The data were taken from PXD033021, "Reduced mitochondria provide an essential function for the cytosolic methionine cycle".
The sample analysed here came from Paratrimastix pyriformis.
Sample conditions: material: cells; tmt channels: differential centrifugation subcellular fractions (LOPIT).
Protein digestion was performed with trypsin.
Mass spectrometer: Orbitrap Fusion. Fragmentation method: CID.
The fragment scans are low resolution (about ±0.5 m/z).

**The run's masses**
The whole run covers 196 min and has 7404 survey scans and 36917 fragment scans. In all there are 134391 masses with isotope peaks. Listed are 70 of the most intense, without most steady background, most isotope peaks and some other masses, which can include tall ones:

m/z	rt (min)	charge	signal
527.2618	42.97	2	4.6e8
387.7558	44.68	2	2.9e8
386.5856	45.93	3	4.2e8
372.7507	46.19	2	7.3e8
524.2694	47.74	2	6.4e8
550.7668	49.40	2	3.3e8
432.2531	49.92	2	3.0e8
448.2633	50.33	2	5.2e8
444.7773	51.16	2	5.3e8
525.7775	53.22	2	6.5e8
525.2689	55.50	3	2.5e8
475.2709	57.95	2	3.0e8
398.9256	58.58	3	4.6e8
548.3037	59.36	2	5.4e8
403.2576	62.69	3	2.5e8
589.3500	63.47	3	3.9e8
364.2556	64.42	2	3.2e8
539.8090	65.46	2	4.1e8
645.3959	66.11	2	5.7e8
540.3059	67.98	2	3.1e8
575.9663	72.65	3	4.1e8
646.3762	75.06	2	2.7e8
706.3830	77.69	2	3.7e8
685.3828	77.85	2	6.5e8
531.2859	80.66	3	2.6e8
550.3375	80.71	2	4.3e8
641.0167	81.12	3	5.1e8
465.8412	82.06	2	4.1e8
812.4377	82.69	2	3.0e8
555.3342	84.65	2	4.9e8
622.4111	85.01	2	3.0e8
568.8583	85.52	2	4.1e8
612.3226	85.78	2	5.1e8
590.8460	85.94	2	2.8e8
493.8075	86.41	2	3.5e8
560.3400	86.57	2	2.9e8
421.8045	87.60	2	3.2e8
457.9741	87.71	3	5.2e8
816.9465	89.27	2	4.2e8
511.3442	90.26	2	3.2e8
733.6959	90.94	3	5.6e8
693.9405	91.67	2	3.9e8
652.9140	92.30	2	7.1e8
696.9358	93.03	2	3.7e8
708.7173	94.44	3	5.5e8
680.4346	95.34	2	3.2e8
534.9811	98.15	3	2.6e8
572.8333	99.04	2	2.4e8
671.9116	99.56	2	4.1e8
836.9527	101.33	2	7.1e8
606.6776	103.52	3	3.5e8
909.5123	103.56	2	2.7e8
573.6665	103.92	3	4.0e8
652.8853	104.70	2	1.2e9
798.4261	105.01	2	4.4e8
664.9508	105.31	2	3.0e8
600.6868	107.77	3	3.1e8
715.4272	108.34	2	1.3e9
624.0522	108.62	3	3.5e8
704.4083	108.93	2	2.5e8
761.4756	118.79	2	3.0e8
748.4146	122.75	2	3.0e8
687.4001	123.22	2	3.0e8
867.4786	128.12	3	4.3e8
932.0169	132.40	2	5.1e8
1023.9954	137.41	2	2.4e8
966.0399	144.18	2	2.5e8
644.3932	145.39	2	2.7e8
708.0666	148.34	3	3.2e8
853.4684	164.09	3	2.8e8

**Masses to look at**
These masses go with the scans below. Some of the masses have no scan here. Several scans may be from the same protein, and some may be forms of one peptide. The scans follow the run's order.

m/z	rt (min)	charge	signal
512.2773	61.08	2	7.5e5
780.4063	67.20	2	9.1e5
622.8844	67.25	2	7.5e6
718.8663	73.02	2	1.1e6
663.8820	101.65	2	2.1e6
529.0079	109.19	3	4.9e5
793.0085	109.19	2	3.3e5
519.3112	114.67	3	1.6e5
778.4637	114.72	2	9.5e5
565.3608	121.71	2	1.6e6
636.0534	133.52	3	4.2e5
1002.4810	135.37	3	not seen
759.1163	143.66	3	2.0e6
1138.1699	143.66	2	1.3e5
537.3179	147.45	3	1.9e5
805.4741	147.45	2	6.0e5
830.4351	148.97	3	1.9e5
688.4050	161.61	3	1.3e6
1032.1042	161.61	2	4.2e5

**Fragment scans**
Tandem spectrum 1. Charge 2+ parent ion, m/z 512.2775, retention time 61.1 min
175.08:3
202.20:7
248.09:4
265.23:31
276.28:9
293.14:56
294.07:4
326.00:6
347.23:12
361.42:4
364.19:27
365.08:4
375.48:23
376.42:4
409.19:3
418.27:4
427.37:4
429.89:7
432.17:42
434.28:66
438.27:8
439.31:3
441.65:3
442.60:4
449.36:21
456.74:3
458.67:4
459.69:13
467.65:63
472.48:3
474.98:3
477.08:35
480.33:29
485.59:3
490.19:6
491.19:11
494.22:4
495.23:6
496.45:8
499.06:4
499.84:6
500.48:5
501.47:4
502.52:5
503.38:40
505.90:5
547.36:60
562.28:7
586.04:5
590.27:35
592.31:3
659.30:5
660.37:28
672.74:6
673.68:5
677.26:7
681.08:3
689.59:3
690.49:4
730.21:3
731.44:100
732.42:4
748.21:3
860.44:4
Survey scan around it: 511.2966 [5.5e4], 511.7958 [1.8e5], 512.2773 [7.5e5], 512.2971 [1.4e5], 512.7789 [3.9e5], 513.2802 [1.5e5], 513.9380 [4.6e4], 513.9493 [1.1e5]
Proposed sequence: YEALLSATR - almost certain
Labelled peaks:
175.08 → y1
265.23 → a2
276.28 → y2
293.14 → b2
347.23 → y3
364.19 → b3
365.08 → b3 iso1
434.28 → y4
503.38 → precursor-H2O 2+
547.36 → y5
590.27 → b5
659.30 → b6-H2O
660.37 → y6
731.44 → y7
732.42 → y7 iso1
860.44 → y8

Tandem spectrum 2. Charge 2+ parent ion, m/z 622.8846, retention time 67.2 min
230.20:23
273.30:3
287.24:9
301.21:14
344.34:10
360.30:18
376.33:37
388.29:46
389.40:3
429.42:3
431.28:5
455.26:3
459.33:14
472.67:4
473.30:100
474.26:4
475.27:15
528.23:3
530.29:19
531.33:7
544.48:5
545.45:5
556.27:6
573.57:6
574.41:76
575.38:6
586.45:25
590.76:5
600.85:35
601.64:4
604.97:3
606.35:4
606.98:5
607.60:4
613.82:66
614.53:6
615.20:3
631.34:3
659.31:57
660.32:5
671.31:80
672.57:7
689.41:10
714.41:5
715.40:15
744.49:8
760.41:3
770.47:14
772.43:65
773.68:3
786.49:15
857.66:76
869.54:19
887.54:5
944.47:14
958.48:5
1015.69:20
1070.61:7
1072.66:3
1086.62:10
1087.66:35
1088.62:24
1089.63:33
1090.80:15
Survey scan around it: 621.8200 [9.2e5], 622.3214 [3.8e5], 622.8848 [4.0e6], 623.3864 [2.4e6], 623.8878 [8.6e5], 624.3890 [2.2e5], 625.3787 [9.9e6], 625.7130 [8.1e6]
Proposed sequence: [TMT6plex]-ASAAEIPK[TMT6plex] - almost certain
Labelled peaks:
273.30 → a1
301.21 → b1
360.30 → a2
376.33 → y1
388.29 → b2
389.40 → b2 iso1
429.42 → y6 2+
431.28 → a3
455.26 → y2-H2O
459.33 → b3
473.30 → y2
474.26 → y2 iso1
530.29 → b4
531.33 → b4 iso1
586.45 → y3
613.82 → precursor-H2O 2+
631.34 → a5
659.31 → b5
660.32 → b5 iso1
715.40 → y4
744.49 → a6
772.43 → b6
786.49 → y5
857.66 → y6
869.54 → b7
944.47 → y7

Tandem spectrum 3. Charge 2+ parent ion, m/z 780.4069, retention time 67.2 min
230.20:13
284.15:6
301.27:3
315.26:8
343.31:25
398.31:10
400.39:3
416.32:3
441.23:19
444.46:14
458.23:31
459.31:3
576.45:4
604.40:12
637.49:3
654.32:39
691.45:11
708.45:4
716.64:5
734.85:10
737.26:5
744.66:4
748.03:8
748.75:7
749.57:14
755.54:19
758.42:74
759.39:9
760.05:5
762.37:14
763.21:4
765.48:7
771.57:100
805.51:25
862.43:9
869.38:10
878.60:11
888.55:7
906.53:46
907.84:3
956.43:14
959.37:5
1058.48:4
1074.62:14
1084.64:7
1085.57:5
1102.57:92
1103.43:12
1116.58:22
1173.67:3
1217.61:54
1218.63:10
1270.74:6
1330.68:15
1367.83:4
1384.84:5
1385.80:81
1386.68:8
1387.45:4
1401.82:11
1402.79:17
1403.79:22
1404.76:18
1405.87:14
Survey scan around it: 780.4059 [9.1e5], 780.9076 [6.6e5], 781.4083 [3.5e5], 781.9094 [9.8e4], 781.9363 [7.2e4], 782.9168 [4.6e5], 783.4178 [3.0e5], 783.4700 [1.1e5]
Proposed sequence: [TMT6plex]-LTC[Carbamidomethyl]SNTPVPADR - almost certain
Labelled peaks:
315.26 → a1
343.31 → b1
416.32 → a2
441.23 → y4-NH3
444.46 → b2
458.23 → y4
459.31 → y4 iso1
576.45 → a3
604.40 → b3
637.49 → y6-NH3
654.32 → y6
691.45 → b4
755.54 → y7
771.57 → precursor-H2O 2+
805.51 → b5
869.38 → y8
888.55 → b6-H2O
906.53 → b6
956.43 → y9
1074.62 → a8
1084.64 → b8-H2O
1102.57 → b8
1103.43 → b8 iso1
1116.58 → y10
1217.61 → y11
1218.63 → y11 iso1
1270.74 → b10
1367.83 → b11-H2O
1385.80 → b11
1386.68 → b11 iso1

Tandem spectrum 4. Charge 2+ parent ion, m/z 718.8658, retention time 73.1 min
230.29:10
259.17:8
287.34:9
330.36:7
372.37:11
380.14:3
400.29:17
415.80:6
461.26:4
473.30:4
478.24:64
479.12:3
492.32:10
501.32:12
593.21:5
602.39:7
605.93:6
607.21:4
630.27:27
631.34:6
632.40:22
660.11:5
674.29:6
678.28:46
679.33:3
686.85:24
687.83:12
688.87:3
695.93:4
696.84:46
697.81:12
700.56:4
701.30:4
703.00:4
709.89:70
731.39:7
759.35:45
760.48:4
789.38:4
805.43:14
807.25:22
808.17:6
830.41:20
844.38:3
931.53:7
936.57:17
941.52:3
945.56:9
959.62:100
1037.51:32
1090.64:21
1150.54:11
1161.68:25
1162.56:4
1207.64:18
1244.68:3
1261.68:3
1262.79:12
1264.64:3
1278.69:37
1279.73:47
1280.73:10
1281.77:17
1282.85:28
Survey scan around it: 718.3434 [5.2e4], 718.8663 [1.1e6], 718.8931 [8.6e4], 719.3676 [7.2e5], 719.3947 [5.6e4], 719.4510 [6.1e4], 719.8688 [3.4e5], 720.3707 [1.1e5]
Proposed sequence: [TMT6plex]-GLTEEAEMATR - almost certain
Labelled peaks:
287.34 → b1
372.37 → a2
400.29 → b2
461.26 → y4-NH3
473.30 → a3
478.24 → y4
479.12 → y4 iso1
501.32 → b3
602.39 → a4
607.21 → y5
630.27 → b4
631.34 → b4 iso1
678.28 → y6
679.33 → y6 iso1
709.89 → precursor-H2O 2+
731.39 → a5
759.35 → b5
760.48 → b5 iso1
789.38 → y7-H2O
807.25 → y7
808.17 → y7 iso1
830.41 → b6
931.53 → a7
936.57 → y8
941.52 → b7-H2O
959.62 → b7
1037.51 → y9
1090.64 → b8
1150.54 → y10
1161.68 → b9
1162.56 → b9 iso1
1244.68 → b10-H2O
1262.79 → b10

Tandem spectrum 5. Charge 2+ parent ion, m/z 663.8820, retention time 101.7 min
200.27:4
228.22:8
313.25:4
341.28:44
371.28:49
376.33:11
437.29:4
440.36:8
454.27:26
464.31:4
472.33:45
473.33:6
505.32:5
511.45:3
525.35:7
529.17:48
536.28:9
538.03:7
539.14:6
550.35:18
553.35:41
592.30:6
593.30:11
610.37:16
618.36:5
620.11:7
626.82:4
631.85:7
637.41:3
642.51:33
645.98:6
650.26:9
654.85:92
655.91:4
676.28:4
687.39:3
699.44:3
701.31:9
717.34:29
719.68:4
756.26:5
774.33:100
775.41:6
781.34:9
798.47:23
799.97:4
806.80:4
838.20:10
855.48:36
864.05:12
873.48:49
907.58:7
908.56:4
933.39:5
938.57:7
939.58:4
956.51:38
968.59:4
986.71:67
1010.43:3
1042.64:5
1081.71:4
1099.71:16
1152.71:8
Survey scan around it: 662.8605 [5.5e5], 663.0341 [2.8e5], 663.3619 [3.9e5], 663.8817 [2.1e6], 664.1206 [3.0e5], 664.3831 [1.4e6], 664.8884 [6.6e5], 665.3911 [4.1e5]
Proposed sequence: NLILVGGMGTPVR - almost certain
Labelled peaks:
200.27 → a2
228.22 → b2
313.25 → a3
341.28 → b3
371.28 → y3
437.29 → b4-NH3
454.27 → b4
472.33 → y4
473.33 → y4 iso1
525.35 → a5
529.17 → y5
536.28 → b5-NH3
550.35 → y11 2+
553.35 → b5
592.30 → b6-H2O
593.30 → b6-NH3
610.37 → b6
654.85 → precursor-H2O 2+
699.44 → y7-H2O
717.34 → y7
774.33 → y8
775.41 → y8 iso1
781.34 → b8-NH3
798.47 → b8
855.48 → b9
873.48 → y9
938.57 → b10-H2O
956.51 → b10
968.59 → y10-H2O
986.71 → y10
1081.71 → y11-H2O
1099.71 → y11
1152.71 → b12

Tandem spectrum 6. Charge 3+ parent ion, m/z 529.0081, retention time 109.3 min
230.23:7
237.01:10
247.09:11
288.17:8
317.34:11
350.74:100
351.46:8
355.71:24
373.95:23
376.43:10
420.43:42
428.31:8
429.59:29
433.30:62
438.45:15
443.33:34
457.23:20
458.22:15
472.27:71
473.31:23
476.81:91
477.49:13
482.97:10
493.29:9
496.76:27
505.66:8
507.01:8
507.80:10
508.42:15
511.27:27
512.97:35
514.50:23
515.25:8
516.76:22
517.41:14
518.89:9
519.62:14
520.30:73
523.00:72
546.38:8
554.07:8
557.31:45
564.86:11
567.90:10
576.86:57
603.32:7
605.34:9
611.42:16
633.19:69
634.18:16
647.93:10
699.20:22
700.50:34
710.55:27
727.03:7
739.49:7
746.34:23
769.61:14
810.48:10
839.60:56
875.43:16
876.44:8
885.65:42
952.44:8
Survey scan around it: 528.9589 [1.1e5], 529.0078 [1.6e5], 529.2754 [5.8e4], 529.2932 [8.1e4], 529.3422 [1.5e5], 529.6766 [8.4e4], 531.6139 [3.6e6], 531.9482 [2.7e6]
Proposed sequence: [TMT6plex]-VVVLSGTPGIGK[TMT6plex] - almost certain
Labelled peaks:
350.74 → y5 2+
376.43 → y1
428.31 → b2
433.30 → y2
443.33 → b7 2+
482.97 → b8-H2O 2+
520.30 → b9 2+
523.00 → precursor-H2O 3+
546.38 → y3
567.90 → b10-H2O 2+
576.86 → b10 2+
603.32 → y4
605.34 → b11 2+
700.50 → y5
885.65 → b7

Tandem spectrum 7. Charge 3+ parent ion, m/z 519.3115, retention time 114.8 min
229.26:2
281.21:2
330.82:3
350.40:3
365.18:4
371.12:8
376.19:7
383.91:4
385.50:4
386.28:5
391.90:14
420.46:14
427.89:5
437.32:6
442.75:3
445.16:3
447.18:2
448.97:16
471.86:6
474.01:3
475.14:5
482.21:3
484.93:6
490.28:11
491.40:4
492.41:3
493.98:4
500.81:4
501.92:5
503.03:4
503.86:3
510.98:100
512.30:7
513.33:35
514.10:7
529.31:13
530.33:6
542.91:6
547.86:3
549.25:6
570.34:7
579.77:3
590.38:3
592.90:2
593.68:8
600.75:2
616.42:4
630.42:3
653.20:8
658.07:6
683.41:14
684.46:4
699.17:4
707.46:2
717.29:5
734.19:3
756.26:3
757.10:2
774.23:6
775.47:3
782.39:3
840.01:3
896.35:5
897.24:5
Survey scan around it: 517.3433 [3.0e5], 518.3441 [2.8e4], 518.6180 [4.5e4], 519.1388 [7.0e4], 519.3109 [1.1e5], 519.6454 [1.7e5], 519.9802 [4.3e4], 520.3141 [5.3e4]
Compared with scan 5, the neutral mass is about 229.16 Da heavier. Shared peaks include scan 5's y3, y5, y7 and y8. Moved by the same mass: scan 5's b3 to 570.34, b4 to 683.41, b5 to 782.39.
Proposed sequence: [TMT6plex]-NLILVGGMGTPVR - almost certain
Labelled peaks:
371.12 → y3
391.90 → b5 2+
420.46 → b6 2+
448.97 → b7 2+
513.33 → precursor-H2O 3+
529.31 → y5
530.33 → y5 iso1
570.34 → b3
683.41 → b4
684.46 → b4 iso1
717.29 → y7
774.23 → y8
782.39 → b5

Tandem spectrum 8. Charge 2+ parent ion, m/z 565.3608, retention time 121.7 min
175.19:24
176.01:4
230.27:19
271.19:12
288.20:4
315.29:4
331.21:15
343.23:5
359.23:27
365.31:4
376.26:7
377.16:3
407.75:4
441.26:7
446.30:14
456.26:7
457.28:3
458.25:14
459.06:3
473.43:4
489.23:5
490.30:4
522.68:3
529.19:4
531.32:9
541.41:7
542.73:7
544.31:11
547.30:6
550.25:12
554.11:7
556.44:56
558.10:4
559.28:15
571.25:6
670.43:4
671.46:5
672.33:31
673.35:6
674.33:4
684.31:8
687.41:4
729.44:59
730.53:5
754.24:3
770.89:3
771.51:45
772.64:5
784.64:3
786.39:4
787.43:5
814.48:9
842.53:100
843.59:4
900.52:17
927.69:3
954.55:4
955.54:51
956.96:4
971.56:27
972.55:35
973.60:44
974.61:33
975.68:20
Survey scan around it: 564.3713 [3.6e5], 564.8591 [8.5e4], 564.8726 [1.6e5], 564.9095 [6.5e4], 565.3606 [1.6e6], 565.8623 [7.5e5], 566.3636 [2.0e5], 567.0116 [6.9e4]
Proposed sequence: [TMT6plex]-ESLLGLLR - almost certain
Labelled peaks:
175.19 → y1
271.19 → y2-NH3
288.20 → y2
331.21 → a1
359.23 → b1
441.26 → y4-NH3
446.30 → b2
458.25 → y4
459.06 → y4 iso1
531.32 → a3
541.41 → b3-H2O
556.44 → precursor-H2O 2+
559.28 → b3
571.25 → y5
672.33 → b4
673.35 → b4 iso1
684.31 → y6
729.44 → b5
730.53 → b5 iso1
771.51 → y7
772.64 → y7 iso1
814.48 → a6
842.53 → b6
843.59 → b6 iso1
955.54 → b7

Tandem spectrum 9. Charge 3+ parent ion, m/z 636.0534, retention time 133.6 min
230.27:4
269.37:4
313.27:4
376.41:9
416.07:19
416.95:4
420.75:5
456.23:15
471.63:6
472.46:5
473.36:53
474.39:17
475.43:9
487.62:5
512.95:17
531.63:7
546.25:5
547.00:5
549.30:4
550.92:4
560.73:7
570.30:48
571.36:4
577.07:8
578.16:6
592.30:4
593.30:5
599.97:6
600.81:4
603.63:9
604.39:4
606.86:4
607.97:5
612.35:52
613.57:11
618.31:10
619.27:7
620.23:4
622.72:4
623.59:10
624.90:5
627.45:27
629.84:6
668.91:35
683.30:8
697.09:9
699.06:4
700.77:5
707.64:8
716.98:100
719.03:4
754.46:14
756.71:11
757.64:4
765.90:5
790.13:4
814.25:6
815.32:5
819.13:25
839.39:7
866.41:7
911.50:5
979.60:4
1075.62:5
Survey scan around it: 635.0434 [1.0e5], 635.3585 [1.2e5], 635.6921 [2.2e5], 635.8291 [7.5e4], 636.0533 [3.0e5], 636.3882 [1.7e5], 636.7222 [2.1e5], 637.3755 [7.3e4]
Proposed sequence: [TMT6plex]-GAQALGLAIQALPQGIR - highly likely
Labelled peaks:
456.23 → b8 2+ or y4-NH3
473.36 → y4
474.39 → y4 iso1
512.95 → b9 2+
570.30 → y5
571.36 → y5 iso1
577.07 → b10 2+
603.63 → b11-H2O 2+
612.35 → b11 2+
668.91 → b12 2+
683.30 → y6
716.98 → b13 2+
754.46 → y7
911.50 → b8

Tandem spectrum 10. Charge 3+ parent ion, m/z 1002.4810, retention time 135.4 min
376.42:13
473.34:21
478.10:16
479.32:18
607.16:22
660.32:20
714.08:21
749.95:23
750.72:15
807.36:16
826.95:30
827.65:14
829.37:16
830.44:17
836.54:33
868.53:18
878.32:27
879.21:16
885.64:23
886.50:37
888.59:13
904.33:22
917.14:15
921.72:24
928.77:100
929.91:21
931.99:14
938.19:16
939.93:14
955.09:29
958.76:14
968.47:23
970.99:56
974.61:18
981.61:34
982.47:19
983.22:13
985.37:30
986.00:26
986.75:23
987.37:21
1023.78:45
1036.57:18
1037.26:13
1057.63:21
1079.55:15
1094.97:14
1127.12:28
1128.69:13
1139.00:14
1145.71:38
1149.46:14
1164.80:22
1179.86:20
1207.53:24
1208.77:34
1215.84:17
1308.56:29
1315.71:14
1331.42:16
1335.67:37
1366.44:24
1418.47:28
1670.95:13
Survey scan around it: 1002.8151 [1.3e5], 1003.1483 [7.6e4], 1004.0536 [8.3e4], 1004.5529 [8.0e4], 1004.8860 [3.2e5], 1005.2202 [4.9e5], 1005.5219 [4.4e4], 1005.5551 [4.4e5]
Compared with scan 4, the neutral mass is about 1568.70 Da heavier. Recurring here: that scan's y4, y5, y7 and y9.
Proposed sequence: [TMT6plex]-VAEETAQVDYYTAQGLTEEAEMATR - highly likely
Labelled peaks:
478.10 → y4
607.16 → y5
660.32 → y6-H2O
807.36 → y7
826.95 → b13-H2O 2+ or y15-H2O 2+
830.44 → b6
928.77 → b15 2+
985.37 → b16 2+
1037.26 → y9
1057.63 → b8
1164.80 → b19 2+
1207.53 → y11
1335.67 → b10 or y12
1670.95 → y15 or b13

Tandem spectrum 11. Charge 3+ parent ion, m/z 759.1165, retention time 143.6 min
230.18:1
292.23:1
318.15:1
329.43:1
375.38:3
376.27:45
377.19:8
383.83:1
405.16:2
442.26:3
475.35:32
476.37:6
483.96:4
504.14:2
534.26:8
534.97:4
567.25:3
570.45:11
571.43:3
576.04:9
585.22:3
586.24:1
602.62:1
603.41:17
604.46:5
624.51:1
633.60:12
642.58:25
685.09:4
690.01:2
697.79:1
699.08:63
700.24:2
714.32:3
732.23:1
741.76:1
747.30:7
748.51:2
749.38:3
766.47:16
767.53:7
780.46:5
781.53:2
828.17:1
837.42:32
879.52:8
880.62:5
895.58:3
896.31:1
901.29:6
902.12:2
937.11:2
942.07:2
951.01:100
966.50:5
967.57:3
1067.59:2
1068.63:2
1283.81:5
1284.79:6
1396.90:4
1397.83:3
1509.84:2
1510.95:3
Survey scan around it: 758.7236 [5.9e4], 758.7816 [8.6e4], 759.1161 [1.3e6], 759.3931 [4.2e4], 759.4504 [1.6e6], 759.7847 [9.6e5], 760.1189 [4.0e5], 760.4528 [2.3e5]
Proposed sequence: [TMT6plex]-VIQPIDATTDIIYQVK[TMT6plex] - almost certain
Labelled peaks:
376.27 → y1
377.19 → y1 iso1
442.26 → b2
475.35 → y2
476.37 → y2 iso1
534.26 → b8 2+
570.45 → b3
571.43 → b3 iso1
576.04 → b9-H2O 2+
603.41 → y3
604.46 → y3 iso1
633.60 → b10-H2O 2+
642.58 → b10 2+
699.08 → b11 2+
749.38 → y4-NH3
766.47 → y4
767.53 → y4 iso1
780.46 → b5
781.53 → b5 iso1
837.42 → b13 2+
879.52 → y5
880.62 → y5 iso1
895.58 → b6
951.01 → b15 2+
966.50 → b7
967.57 → b7 iso1
1067.59 → b8
1283.81 → b10
1396.90 → b11
1397.83 → b11 iso1
1509.84 → b12

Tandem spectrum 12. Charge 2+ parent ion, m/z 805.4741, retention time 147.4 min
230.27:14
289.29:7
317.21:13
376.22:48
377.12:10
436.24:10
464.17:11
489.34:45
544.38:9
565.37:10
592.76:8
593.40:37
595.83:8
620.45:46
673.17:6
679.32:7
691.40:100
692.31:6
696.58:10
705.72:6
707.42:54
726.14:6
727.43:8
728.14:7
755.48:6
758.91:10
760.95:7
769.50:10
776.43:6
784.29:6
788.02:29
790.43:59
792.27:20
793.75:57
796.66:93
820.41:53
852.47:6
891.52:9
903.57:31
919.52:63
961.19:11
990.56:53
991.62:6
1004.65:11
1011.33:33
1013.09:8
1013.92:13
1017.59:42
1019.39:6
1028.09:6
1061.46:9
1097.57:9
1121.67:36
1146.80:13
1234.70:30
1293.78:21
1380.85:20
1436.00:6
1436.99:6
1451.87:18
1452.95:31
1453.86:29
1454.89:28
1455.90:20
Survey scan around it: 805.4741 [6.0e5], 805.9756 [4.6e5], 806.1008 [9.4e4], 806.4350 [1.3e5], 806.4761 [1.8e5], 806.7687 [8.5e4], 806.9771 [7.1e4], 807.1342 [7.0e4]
Proposed sequence: [TMT6plex]-SFENLVAMLK[TMT6plex] - almost certain
Labelled peaks:
289.29 → a1
317.21 → b1
376.22 → y1
377.12 → y1 iso1
436.24 → a2
464.17 → b2
489.34 → y2
565.37 → a3
593.40 → b3
620.45 → y3
679.32 → a4
691.40 → y4
692.31 → y4 iso1
707.42 → b4
790.43 → y5
796.66 → precursor-H2O 2+
820.41 → b5
891.52 → a6
903.57 → y6
919.52 → b6
990.56 → b7
991.62 → b7 iso1
1017.59 → y7
1121.67 → b8
1146.80 → y8
1234.70 → b9
1293.78 → y9

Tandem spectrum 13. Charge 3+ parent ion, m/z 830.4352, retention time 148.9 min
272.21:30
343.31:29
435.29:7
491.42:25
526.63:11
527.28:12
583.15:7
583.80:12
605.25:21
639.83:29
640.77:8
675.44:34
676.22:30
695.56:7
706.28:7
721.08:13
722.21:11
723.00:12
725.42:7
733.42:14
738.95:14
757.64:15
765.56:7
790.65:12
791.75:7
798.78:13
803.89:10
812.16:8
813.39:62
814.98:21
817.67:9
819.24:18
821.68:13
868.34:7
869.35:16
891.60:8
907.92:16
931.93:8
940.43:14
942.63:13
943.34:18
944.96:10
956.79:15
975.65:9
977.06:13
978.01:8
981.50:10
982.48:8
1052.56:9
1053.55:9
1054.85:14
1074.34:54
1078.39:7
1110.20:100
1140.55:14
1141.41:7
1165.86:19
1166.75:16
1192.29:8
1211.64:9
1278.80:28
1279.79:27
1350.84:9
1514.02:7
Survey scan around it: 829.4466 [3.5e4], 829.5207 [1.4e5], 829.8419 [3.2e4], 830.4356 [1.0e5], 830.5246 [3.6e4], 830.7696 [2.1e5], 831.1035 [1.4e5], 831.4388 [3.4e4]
Proposed sequence: [TMT6plex]-IDPQGQIALLAYDQ[Deamidated]GADFAPR - about even; [TMT6plex]-IDPQGQ[Deamidated]IALLAYDQGADFAPR - less likely; [TMT6plex]-IDPQ[Deamidated]GQIALLAYDQGADFAPR - less likely
Labelled peaks, assuming the first:
272.21 → y2
343.31 → b1 or y3
491.42 → b7 2+
605.25 → y5
639.83 → b10 2+
675.44 → b11 2+
733.42 → y7
907.92 → b15 2+
943.34 → b16 2+
981.50 → b7
1052.56 → b8
1074.34 → b18 2+ or y20 2+
1140.55 → y10
1141.41 → y10 iso1
1165.86 → b9
1166.75 → b9 iso1
1211.64 → y11
1278.80 → b10
1279.79 → b10 iso1

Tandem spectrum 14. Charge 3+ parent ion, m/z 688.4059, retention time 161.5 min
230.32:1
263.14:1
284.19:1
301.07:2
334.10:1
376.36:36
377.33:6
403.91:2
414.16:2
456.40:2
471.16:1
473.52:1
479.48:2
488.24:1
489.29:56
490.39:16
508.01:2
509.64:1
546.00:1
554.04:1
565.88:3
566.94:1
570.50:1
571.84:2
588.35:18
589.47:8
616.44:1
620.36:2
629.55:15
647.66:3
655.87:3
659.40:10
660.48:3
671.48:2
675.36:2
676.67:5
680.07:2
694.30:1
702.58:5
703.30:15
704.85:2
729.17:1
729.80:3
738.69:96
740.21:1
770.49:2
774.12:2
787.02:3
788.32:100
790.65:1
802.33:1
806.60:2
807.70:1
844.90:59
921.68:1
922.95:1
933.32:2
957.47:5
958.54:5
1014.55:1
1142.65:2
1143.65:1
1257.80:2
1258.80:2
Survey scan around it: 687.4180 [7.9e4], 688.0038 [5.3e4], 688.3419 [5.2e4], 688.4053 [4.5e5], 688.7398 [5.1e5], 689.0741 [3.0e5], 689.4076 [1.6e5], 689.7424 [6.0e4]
Proposed sequence: [TMT6plex]-LLC[Carbamidomethyl]LDLGQDFAVIK[TMT6plex] - almost certain
Labelled peaks:
376.36 → y1
377.33 → y1 iso1
456.40 → b2
489.29 → y2
490.39 → y2 iso1
571.84 → b8 2+
588.35 → y3
589.47 → y3 iso1
629.55 → b9 2+
659.40 → y4
660.48 → y4 iso1
703.30 → b10 2+
738.69 → b11 2+
788.32 → b12 2+
844.90 → b13 2+
957.47 → b6
1014.55 → b7
1257.80 → b9

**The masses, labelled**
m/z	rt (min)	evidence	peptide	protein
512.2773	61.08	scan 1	YEALLSATR	Uncharacterized protein (A0ABQ8UHC5)
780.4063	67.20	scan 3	[TMT6plex]-LTC[Carbamidomethyl]SNTPVPADR	Leucine-rich repeat-containing protein 16 (A0ABQ8UJY2)
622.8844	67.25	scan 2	[TMT6plex]-ASAAEIPK[TMT6plex]	Uncharacterized protein (A0ABQ8UJF6)
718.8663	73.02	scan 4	[TMT6plex]-GLTEEAEMATR	Uncharacterized protein (A0ABQ8UHC5)
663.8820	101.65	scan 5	NLILVGGMGTPVR	Uncharacterized protein (A0ABQ8UHC5)
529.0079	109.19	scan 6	[TMT6plex]-VVVLSGTPGIGK[TMT6plex]	Uncharacterized protein (A0ABQ8UJF6)
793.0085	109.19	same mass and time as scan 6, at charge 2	[TMT6plex]-VVVLSGTPGIGK[TMT6plex]	Uncharacterized protein (A0ABQ8UJF6)
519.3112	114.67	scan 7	[TMT6plex]-NLILVGGMGTPVR	Uncharacterized protein (A0ABQ8UHC5)
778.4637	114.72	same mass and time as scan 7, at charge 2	[TMT6plex]-NLILVGGMGTPVR	Uncharacterized protein (A0ABQ8UHC5)
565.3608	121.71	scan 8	[TMT6plex]-ESLLGLLR	Leucine-rich repeat-containing protein 16 (A0ABQ8UJY2)
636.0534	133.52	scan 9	[TMT6plex]-GAQALGLAIQALPQGIR	Leucine-rich repeat-containing protein 16 (A0ABQ8UJY2)
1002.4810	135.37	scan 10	[TMT6plex]-VAEETAQVDYYTAQGLTEEAEMATR	Uncharacterized protein (A0ABQ8UHC5)
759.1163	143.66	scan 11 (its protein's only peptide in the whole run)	[TMT6plex]-VIQPIDATTDIIYQVK[TMT6plex]	START domain-containing protein (A0ABQ8UKN4) (rests on one peptide)
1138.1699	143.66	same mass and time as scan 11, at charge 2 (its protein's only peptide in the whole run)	[TMT6plex]-VIQPIDATTDIIYQVK[TMT6plex]	START domain-containing protein (A0ABQ8UKN4) (rests on one peptide)
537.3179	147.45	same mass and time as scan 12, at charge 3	[TMT6plex]-SFENLVAMLK[TMT6plex]	Leucine-rich repeat-containing protein 16 (A0ABQ8UJY2)
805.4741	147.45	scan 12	[TMT6plex]-SFENLVAMLK[TMT6plex]	Leucine-rich repeat-containing protein 16 (A0ABQ8UJY2)
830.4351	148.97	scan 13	[TMT6plex]-IDPQGQIALLAYDQ[Deamidated]GADFAPR (site uncertain)	Uncharacterized protein (A0ABQ8UHC5)
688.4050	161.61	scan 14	[TMT6plex]-LLC[Carbamidomethyl]LDLGQDFAVIK[TMT6plex]	a variant or close relative of Uncharacterized protein (A0ABQ8UJF6)
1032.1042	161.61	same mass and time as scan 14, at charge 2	[TMT6plex]-LLC[Carbamidomethyl]LDLGQDFAVIK[TMT6plex]	a variant or close relative of Uncharacterized protein (A0ABQ8UJF6)

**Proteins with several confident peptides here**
- Scans 1, 4, 5, 7, 10 and 13: 5 peptides of Uncharacterized protein (PAPYR_6508, A0ABQ8UHC5). These scans cover residues 166-186, 196-208, 219-243 and 294-302 of its 456 residues.
- Scans 2, 6 and 14: 3 peptides of Uncharacterized protein (PAPYR_7754, A0ABQ8UJF6) or of its close relatives.
- Scans 3, 8, 9 and 12: 4 peptides of Leucine-rich repeat-containing protein 16 (PAPYR_6690, A0ABQ8UJY2). These scans cover residues 188-199, 295-302, 327-343 and 486-495 of its 839 residues.